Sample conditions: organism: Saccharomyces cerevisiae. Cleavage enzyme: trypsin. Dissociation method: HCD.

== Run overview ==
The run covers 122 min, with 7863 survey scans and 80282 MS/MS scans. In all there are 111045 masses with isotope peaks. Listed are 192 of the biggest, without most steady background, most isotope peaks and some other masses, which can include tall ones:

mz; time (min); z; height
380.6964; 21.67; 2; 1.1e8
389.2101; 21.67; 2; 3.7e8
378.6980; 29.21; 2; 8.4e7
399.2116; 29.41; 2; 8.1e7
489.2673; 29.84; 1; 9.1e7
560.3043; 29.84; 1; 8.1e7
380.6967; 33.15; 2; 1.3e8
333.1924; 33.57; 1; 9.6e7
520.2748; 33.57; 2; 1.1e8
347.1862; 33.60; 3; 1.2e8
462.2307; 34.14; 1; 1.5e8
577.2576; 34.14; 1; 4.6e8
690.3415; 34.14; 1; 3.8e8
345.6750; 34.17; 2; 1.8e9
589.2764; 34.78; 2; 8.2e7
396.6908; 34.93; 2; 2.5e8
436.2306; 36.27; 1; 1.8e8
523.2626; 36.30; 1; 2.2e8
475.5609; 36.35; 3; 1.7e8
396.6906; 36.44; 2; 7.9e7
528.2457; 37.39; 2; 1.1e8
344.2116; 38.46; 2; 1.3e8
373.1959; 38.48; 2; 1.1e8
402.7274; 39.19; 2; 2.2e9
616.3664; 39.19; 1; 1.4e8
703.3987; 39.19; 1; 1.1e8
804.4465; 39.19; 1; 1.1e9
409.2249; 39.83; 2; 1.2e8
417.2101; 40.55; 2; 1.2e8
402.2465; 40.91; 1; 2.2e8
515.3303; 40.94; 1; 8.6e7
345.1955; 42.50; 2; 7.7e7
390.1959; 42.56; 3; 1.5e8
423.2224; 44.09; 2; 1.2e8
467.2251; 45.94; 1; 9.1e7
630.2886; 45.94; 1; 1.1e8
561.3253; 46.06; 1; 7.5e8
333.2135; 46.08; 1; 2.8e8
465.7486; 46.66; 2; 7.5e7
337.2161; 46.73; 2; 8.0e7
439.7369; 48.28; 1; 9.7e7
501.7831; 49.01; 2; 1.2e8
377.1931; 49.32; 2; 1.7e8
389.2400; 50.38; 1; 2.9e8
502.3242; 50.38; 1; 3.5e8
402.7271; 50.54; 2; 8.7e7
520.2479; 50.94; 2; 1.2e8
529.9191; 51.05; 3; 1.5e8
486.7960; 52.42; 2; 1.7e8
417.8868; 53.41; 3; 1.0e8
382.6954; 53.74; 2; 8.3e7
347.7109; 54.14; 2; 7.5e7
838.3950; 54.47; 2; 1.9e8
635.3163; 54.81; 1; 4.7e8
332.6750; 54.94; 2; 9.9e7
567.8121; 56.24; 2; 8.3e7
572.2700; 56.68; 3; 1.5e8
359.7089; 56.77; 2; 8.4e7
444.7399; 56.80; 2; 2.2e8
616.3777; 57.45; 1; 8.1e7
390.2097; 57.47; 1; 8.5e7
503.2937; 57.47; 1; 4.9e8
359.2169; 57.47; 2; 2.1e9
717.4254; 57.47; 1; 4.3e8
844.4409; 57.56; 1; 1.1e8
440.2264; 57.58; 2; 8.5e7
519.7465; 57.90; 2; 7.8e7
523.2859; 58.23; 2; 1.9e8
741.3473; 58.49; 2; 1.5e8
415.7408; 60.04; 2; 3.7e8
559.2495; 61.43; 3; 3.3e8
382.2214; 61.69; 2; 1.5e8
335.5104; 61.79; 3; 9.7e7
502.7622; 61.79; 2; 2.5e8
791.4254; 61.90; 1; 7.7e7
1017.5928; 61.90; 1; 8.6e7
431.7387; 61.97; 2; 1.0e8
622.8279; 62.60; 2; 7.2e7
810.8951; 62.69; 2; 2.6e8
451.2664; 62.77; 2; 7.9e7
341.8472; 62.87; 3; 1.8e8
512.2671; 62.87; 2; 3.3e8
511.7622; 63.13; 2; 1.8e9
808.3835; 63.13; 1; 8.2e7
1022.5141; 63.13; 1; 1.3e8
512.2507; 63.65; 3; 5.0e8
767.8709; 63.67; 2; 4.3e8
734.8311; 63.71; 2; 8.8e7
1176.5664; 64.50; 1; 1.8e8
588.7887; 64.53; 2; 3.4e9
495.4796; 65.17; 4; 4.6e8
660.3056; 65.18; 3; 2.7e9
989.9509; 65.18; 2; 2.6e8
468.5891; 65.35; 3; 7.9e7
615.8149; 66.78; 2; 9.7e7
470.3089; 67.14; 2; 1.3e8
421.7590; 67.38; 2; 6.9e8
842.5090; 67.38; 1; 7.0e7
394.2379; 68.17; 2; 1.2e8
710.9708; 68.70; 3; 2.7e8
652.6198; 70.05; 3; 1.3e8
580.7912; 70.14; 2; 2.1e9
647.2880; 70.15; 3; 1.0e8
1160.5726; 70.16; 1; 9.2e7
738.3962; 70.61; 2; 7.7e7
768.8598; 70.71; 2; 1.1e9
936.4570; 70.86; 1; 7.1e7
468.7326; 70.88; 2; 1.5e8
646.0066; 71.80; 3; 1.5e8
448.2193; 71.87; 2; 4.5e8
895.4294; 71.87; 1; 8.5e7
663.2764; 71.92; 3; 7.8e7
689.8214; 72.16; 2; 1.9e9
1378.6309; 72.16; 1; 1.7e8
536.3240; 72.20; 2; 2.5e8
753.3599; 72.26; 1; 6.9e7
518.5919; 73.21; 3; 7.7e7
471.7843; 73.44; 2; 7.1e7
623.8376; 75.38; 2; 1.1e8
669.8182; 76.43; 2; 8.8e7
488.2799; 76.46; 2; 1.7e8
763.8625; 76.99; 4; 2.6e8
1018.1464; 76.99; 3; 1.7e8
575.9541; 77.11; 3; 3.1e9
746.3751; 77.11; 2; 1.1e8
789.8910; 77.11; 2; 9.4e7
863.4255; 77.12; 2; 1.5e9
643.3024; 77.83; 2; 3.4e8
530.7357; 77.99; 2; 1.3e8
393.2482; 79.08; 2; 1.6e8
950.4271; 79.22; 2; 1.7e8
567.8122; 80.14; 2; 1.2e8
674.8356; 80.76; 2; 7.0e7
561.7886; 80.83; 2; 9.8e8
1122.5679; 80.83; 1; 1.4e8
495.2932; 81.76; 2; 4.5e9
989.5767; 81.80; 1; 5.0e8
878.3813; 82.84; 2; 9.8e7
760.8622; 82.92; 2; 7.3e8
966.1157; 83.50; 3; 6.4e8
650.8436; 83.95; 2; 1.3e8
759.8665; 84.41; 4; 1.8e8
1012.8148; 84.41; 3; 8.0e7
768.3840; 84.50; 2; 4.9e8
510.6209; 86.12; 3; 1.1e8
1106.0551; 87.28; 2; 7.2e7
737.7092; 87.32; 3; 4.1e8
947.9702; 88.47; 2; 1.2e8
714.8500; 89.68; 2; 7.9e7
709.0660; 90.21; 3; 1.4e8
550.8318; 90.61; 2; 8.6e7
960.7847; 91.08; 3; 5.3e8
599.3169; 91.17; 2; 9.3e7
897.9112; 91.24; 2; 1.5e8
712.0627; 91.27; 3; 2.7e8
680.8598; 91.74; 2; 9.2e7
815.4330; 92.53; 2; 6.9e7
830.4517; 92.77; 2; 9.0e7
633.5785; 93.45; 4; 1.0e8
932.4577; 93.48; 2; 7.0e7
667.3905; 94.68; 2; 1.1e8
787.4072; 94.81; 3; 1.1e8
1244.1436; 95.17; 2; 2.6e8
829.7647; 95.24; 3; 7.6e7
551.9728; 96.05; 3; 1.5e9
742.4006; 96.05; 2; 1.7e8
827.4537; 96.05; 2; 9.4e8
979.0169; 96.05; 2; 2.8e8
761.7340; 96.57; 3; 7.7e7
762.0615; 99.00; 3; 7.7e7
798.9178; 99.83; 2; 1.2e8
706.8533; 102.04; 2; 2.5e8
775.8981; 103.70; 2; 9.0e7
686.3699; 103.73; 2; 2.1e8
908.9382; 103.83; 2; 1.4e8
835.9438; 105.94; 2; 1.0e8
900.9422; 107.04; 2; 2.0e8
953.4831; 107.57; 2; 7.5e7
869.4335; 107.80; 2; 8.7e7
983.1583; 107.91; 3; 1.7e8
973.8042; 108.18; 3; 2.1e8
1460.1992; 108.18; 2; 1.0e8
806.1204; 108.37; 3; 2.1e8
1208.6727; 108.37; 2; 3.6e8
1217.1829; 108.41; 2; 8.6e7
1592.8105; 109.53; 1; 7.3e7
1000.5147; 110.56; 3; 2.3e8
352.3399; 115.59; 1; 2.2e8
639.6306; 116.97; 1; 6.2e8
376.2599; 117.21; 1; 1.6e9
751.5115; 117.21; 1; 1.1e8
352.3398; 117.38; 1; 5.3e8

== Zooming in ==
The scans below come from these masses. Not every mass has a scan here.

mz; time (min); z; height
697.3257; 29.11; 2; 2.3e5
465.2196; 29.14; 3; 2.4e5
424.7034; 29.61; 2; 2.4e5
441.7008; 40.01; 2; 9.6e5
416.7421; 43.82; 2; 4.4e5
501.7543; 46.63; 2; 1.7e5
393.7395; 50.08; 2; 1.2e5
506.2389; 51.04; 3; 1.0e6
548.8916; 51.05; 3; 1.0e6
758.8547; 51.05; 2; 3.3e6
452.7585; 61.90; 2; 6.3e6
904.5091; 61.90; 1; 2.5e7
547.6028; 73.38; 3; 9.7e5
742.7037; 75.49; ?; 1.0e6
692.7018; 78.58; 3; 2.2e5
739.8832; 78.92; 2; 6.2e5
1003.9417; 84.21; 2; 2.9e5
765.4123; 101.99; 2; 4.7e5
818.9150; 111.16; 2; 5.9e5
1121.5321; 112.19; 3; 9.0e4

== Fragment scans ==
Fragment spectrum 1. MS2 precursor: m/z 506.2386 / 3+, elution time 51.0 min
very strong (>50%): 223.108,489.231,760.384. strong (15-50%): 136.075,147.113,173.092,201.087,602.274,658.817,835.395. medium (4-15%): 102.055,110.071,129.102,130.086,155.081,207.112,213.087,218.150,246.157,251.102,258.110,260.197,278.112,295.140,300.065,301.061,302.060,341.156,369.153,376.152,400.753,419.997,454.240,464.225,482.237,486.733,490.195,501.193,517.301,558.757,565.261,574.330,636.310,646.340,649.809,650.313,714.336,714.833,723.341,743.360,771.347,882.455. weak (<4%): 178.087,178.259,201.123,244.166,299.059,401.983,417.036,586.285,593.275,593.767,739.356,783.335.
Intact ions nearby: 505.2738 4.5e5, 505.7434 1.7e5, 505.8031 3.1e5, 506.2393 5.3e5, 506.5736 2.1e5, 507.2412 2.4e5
Assigned peaks: y1+ 147.113, y2+ 218.150, y7+ 835.395, y8++ 486.733, y10++ 558.757, y11++ 602.274, y12++ 658.817, y13++ 723.341, b2+ 201.087, y1-H2O+ 129.102, y1-NH3+ 130.086, y2-NH3+ 201.123, y12-H2O++ 649.809, y13-H2O++ 714.336, a2+ 173.092, internal-SGSH 369.153, internal-PDY 376.152, internal-PDYN 490.195, immonium E 102.055, immonium H 110.071, immonium Y 136.075, y12-H2O++ isotope 650.313, y13-H2O++ isotope 714.833
Possible sequences:
1) AELSGSHPDYNQAK (99%)

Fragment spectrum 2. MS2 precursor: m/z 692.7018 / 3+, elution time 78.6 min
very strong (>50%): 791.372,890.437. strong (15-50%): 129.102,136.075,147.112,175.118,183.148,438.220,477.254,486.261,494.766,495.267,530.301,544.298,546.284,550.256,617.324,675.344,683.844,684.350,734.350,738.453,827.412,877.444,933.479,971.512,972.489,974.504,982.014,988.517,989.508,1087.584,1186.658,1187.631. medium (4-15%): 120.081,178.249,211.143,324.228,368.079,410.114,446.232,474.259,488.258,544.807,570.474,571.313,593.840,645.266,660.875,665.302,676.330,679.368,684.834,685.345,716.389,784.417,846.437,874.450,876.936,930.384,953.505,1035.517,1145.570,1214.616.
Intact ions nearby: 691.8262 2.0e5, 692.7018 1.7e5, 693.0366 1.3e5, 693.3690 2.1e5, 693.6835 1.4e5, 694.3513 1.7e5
Assigned peaks: y5+ 546.284, y7+ 734.350, y8+ 791.372, y9+ 890.437, y10+ 989.508, y18++ 827.412, y19++ 876.936, y20++ 933.479, y21++ 982.014, b2+ 211.143, b3+ 324.228, b11+ 988.517, b11++ 494.766, b12+ 1087.584, b12++ 544.298, b13+ 1186.658, b13++ 593.840, y10-H2O+ 971.512, y10-NH3+ 972.489, y10-H2O++ 486.261, a2+ 183.148, b11++ isotope 495.267, y19++ isotope 877.444
Possible sequences:
1) LPLVGGHEGAGVVVGMGENVKG (90%)

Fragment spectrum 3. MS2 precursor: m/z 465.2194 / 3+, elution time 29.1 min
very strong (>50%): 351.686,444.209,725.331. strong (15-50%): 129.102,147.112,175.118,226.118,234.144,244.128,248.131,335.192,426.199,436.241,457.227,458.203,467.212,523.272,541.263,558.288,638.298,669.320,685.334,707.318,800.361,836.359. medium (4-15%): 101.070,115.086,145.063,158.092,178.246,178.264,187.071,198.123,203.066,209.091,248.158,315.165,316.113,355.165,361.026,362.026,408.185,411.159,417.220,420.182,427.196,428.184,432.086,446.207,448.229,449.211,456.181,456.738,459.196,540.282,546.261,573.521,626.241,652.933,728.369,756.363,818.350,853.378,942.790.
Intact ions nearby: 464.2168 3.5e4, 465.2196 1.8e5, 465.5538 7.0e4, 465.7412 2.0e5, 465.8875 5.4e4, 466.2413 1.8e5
Assigned peaks: y1+ 147.112, y2+ 234.144, y3+ 335.192, y4+ 436.241, y5+ 523.272, y6+ 638.298, y7+ 725.331, y8++ 427.196, b2+ 244.128, b3+ 315.165, b4+ 444.209, b5+ 541.263, b6+ 669.320, y1-H2O+ 129.102, y7-H2O+ 707.318, y8-NH3+ 836.359, y9-NH3++ 467.212, b2-H2O+ 226.118, b4-H2O+ 426.199, internal-DA 187.071, internal-SD 203.066, internal-DAE 316.113, immonium Q 101.070
Possible sequences:
1) KDAEPQSDSTTSK (99%)

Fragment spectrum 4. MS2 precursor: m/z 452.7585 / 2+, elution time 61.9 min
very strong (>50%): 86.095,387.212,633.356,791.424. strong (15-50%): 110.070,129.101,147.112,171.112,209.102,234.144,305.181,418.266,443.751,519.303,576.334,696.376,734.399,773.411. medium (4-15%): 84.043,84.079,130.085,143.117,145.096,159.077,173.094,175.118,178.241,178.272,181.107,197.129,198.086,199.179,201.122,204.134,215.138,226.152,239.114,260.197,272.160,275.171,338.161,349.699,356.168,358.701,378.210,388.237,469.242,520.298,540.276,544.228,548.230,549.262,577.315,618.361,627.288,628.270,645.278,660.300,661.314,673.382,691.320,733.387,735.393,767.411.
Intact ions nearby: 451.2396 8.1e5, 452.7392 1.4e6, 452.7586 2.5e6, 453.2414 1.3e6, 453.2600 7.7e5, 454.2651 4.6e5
Assigned peaks: y1+ 147.112, y2+ 234.144, y3+ 305.181, y4+ 418.266, y6+ 576.334, y7+ 633.356, y8+ 734.399, y9+ 791.424, b2+ 171.112, b3+ 272.160, y1-H2O+ 129.101, y1-NH3+ 130.085, y8-H2O++ 358.701, y9-H2O+ 773.411, y9-H2O++ 387.212, b6-H2O+ 469.242, a2+ 143.117, precursor-H2O++ 443.751, internal-GT 159.077, internal-TI-H2O 197.129, internal-TI 215.138, immonium K-NH3 84.079, immonium L/I 86.095
Possible sequences:
1) LGTGGTIASK (99%)

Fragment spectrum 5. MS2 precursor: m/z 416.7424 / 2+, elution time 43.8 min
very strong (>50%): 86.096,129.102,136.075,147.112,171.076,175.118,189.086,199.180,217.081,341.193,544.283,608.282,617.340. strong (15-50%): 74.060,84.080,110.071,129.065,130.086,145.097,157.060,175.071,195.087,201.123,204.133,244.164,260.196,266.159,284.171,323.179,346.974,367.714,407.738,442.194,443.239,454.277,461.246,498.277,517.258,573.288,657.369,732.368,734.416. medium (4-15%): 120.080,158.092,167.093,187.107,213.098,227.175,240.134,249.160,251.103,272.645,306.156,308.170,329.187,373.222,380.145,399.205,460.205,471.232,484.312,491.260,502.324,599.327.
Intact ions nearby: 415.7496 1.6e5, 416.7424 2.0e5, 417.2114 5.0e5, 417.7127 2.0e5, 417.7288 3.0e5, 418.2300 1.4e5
Assigned peaks: y1+ 147.112, y2+ 260.196, y4+ 502.324, y6++ 373.222, b4+ 460.205, b5+ 573.288, y1-H2O+ 129.102, y1-NH3+ 130.086, y4-H2O+ 484.312, b4-H2O+ 442.194, a2+ 175.071, precursor-H2O++ 407.738, immonium K-NH3 84.080, immonium L/I 86.096
Possible sequences:
1) SDKELIK (50%)
2) SDKEIIK (50%)

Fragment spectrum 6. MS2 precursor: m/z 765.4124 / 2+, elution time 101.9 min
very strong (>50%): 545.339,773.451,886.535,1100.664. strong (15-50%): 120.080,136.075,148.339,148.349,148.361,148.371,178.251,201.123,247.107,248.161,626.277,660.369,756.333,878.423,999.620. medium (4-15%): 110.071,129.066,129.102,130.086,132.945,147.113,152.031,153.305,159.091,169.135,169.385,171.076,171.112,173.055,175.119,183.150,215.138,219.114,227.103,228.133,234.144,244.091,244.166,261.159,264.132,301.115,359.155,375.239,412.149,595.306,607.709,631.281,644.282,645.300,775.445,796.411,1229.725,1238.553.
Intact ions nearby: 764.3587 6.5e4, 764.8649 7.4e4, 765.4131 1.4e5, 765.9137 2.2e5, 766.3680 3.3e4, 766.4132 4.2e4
Assigned peaks: y1+ 175.119, y3+ 375.239, y5+ 545.339, y6+ 660.369, y7+ 773.451, y8+ 886.535, y9+ 999.620, y10+ 1100.664, y11+ 1229.725, b2+ 173.055, b3+ 244.091, b4+ 301.115, b7+ 644.282, b5-H2O+ 412.149, b7-H2O+ 626.277, internal-AG 129.066, internal-GL 171.112, internal-TV 201.123, internal-TL 215.138, internal-AGET 359.155
Possible sequences:
1) GDAGETLILDGLTVR (99%)

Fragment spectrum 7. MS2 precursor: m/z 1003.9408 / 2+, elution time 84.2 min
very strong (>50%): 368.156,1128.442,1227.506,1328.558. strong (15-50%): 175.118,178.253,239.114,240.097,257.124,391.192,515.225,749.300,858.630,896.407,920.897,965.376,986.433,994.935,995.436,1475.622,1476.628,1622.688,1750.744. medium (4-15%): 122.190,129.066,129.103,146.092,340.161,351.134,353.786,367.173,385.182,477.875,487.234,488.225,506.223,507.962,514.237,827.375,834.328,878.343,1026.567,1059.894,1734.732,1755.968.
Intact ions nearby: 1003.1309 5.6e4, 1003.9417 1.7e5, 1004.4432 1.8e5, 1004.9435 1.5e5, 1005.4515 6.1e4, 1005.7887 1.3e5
Assigned peaks: y1+ 175.118, y3+ 391.192, y4+ 506.223, y6+ 749.300, y7+ 878.343, y8+ 965.376, y9+ 1128.442, y10+ 1227.506, y11+ 1328.558, y12+ 1475.622, y13+ 1622.688, y14+ 1750.744, b2+ 257.124, b3+ 385.182, b2-H2O+ 239.114, b2-NH3+ 240.097, b3-H2O+ 367.173, b3-NH3+ 368.156, b4-H2O+ 514.237, b4-NH3+ 515.225, precursor-H2O++ 994.935, precursor-H2O++ isotope 995.436, y12+ isotope 1476.628
Possible sequences:
1) QQQFFTVYSENEDSER (99%)

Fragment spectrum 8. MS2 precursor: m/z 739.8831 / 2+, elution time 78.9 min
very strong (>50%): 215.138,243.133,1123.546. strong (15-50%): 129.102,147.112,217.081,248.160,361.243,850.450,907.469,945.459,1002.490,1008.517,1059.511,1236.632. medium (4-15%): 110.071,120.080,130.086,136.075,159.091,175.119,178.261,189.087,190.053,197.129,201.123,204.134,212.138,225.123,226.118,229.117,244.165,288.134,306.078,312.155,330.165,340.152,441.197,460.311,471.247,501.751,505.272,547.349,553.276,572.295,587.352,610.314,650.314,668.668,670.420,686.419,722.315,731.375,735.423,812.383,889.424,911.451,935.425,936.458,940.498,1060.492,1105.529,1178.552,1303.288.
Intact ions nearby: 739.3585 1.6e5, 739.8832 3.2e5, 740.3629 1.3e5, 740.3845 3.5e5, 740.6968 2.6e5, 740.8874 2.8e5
Assigned peaks: y1+ 147.112, y2+ 248.160, y3+ 361.243, y4+ 460.311, y5+ 547.349, y7+ 735.423, y8+ 850.450, y9+ 907.469, y10+ 1008.517, y11+ 1123.546, y12+ 1236.632, b2+ 243.133, b4+ 471.247, b5+ 572.295, y1-H2O+ 129.102, y1-NH3+ 130.086, y11-H2O+ 1105.529, y11-H2O++ 553.276, b2-H2O+ 225.123, a2+ 215.138, precursor-NH3++ 731.375, internal-ST 189.087, internal-LD-CO 201.123, internal-DT 217.081, internal-LD 229.117, internal-LDT-H2O 312.155, internal-LDT 330.165
Possible sequences:
1) LELDTGDSTSVLTK (99%)

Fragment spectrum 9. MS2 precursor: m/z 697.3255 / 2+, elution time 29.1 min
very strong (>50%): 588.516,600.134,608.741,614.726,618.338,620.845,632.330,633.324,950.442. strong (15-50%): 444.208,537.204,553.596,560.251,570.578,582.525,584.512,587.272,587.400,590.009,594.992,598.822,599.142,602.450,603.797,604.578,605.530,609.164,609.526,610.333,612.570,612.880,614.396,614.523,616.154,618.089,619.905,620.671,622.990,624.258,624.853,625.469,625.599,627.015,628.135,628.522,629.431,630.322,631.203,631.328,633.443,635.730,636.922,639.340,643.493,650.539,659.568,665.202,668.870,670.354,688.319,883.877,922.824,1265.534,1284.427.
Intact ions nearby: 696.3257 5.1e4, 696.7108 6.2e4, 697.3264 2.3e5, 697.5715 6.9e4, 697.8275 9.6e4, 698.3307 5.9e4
Assigned peaks: y9+ 950.442, y12+ 1265.534, b4+ 444.208, precursor-H2O++ 688.319
Possible sequences:
1) KDAEPQSDSTTSK (60%)

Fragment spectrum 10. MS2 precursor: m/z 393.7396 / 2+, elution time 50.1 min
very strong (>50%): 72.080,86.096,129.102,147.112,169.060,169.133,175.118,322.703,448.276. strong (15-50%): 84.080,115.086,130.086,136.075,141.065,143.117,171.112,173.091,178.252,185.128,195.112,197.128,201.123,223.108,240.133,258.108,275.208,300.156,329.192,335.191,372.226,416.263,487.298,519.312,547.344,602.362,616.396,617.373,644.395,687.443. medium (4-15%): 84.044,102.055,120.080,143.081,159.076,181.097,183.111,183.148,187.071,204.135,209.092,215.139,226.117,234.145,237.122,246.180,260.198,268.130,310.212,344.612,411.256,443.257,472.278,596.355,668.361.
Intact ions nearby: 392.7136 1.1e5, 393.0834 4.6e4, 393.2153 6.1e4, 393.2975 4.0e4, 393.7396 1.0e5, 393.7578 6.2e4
Assigned peaks: y1+ 147.112, y2+ 234.145, y3+ 335.191, y4+ 448.276, y5+ 547.344, y6+ 644.395, y6++ 322.703, b2+ 143.081, b3+ 240.133, y1-H2O+ 129.102, y1-NH3+ 130.086, a2+ 115.086, internal-PVL 310.212, internal-PVLT 411.256, immonium V 72.080, immonium K-NH3 84.080, immonium L/I 86.096
Possible sequences:
1) AAPVLTSK (99%)

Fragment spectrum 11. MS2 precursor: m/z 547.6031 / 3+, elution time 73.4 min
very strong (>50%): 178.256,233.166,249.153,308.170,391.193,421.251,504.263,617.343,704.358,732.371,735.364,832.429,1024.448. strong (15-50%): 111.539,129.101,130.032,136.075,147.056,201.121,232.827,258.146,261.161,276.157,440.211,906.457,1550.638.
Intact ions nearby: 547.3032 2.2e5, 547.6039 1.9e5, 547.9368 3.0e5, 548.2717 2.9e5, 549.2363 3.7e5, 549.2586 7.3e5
Assigned peaks: y2+ 276.157, y4+ 504.263, y5+ 617.343, y6+ 732.371, b3+ 308.170, b4+ 421.251, b7+ 735.364, b9+ 1024.448, y1-H2O+ 129.101, y2-H2O+ 258.146
Possible sequences:
1) LGHIQEGC[+71.0371]DILDEK (90%)

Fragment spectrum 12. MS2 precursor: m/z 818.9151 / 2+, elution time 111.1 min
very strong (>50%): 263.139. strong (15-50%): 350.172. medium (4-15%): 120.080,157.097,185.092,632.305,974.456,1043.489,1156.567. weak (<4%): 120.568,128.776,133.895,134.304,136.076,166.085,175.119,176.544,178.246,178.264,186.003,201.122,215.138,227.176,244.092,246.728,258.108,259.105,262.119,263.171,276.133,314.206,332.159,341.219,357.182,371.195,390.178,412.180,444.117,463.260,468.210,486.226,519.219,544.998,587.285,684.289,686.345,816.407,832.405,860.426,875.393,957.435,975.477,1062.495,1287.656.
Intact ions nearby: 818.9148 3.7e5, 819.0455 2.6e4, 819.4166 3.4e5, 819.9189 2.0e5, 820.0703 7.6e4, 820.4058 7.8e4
Assigned peaks: y1+ 166.085, y2+ 263.139, y3+ 350.172, y4+ 463.260, b3+ 262.119, b4+ 390.178, b5+ 519.219, b6+ 632.305, b8+ 875.393, b9+ 974.456, b12+ 1287.656, y3-H2O+ 332.159, b9-NH3+ 957.435, b10-H2O+ 1043.489, b11-H2O+ 1156.567, internal-SP-CO 157.097, internal-SP 185.092, internal-SL 201.122, internal-LL 227.176, internal-DQ 244.092, internal-QE 258.108, internal-FQ 276.133, internal-SLL 314.206, internal-QEL 371.195, immonium F 120.080
Possible sequences:
1) GGFQELDQVSLLSPF (99%)

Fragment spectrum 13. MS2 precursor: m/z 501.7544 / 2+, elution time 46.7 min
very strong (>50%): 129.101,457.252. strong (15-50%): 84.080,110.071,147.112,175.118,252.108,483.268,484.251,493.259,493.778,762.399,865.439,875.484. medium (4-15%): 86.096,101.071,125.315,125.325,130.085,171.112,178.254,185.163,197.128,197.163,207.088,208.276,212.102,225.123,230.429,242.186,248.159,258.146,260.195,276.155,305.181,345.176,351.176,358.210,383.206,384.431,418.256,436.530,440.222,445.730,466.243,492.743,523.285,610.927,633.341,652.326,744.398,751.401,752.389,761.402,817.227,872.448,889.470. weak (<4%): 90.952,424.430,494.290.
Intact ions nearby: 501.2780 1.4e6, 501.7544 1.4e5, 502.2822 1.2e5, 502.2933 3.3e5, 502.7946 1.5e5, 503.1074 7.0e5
Assigned peaks: y1+ 147.112, y2+ 248.159, y4+ 523.285, y5+ 652.326, y6+ 751.401, y7+ 865.439, b2+ 252.108, b3+ 351.176, y1-H2O+ 129.101, y1-NH3+ 130.085, y3-H2O+ 358.210, precursor-H2O++ 492.743, immonium K-NH3 84.080, immonium Q 101.071, immonium H 110.071
Possible sequences:
1) HNVEFQTK (99%)

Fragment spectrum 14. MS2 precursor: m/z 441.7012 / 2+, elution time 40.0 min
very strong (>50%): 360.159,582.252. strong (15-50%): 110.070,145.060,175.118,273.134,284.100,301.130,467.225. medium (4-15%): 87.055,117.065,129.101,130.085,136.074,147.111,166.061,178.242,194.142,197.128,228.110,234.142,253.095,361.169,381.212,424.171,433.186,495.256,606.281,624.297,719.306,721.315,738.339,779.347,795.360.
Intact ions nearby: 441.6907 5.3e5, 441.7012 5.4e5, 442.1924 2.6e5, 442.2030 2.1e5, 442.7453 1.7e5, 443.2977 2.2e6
Assigned peaks: y1+ 147.111, y2+ 234.142, y3+ 381.212, y4+ 495.256, y5+ 624.297, y6+ 738.339, y7+ 795.360, b2+ 145.060, y1-H2O+ 129.101, y1-NH3+ 130.085, y5-H2O+ 606.281, y6-NH3+ 721.315, a2+ 117.065, precursor-NH3++ 433.186, immonium N 87.055
Possible sequences:
1) SGNENFSK (99%)

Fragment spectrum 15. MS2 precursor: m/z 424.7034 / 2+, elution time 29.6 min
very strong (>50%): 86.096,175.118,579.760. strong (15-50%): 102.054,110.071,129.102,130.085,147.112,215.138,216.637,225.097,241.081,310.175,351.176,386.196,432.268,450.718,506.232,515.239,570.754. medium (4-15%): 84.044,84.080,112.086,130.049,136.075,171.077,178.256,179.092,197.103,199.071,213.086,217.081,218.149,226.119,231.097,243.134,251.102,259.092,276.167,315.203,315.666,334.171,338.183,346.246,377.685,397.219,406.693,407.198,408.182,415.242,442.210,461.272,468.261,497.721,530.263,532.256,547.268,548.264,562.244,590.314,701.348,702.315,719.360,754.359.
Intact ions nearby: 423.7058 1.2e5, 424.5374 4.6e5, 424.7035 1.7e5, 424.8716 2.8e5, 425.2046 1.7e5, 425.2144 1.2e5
Assigned peaks: y1+ 147.112, y2+ 218.149, y3+ 346.246, y4+ 461.272, y5+ 590.314, y6+ 719.360, b1+ 130.049, b2+ 259.092, y1-H2O+ 129.102, y1-NH3+ 130.085, y6-H2O+ 701.348, y6-H2O++ 351.176, b2-H2O+ 241.081, a1+ 102.054, a2+ 231.097, immonium E-H2O 84.044, immonium K-NH3 84.080
Possible sequences:
1) (+42.01)-SEEDKAK (95%)

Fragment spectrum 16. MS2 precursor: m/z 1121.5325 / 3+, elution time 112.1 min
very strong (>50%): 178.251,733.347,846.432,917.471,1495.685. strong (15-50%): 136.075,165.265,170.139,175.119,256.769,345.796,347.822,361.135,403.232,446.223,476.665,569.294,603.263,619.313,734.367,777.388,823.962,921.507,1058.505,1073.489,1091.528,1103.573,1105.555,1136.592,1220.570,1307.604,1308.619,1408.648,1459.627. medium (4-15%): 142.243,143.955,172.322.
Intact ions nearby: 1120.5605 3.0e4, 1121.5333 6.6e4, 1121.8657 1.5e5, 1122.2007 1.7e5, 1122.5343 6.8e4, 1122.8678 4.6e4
Assigned peaks: y1+ 175.119, y3+ 403.232, y5+ 619.313, y6+ 733.347, y7+ 846.432, y8+ 917.471, y10+ 1105.555, y11+ 1220.570, y12+ 1307.604, y13+ 1408.648, y14+ 1495.685, b4+ 361.135, b7+ 734.367, b10+ 1091.528, b6-H2O+ 569.294, immonium Y 136.075, y12+ isotope 1308.619
Possible sequences:
1) SGSEILFDEILSAYENVSTSDSTALNSEIDR (90%)

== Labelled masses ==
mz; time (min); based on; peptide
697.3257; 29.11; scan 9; KDAEPQSDSTTSK (uncertain)
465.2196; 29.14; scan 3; KDAEPQSDSTTSK
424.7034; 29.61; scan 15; (+42.01)-SEEDKAK
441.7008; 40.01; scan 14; SGNENFSK
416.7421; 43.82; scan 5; SDKELIK (I or L uncertain)
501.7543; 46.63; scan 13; HNVEFQTK
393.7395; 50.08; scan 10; AAPVLTSK
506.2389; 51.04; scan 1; AELSGSHPDYNQAK
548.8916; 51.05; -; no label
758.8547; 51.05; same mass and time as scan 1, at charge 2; AELSGSHPDYNQAK
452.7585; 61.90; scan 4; LGTGGTIASK
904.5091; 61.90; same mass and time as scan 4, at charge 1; LGTGGTIASK
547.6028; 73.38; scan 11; LGHIQEGC[+71.0371]DILDEK
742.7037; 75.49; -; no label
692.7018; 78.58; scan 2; LPLVGGHEGAGVVVGMGENVKG
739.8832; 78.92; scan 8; LELDTGDSTSVLTK
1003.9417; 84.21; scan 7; QQQFFTVYSENEDSER
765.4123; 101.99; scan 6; GDAGETLILDGLTVR
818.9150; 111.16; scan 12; GGFQELDQVSLLSPF
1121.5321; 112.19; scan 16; SGSEILFDEILSAYENVSTSDSTALNSEIDR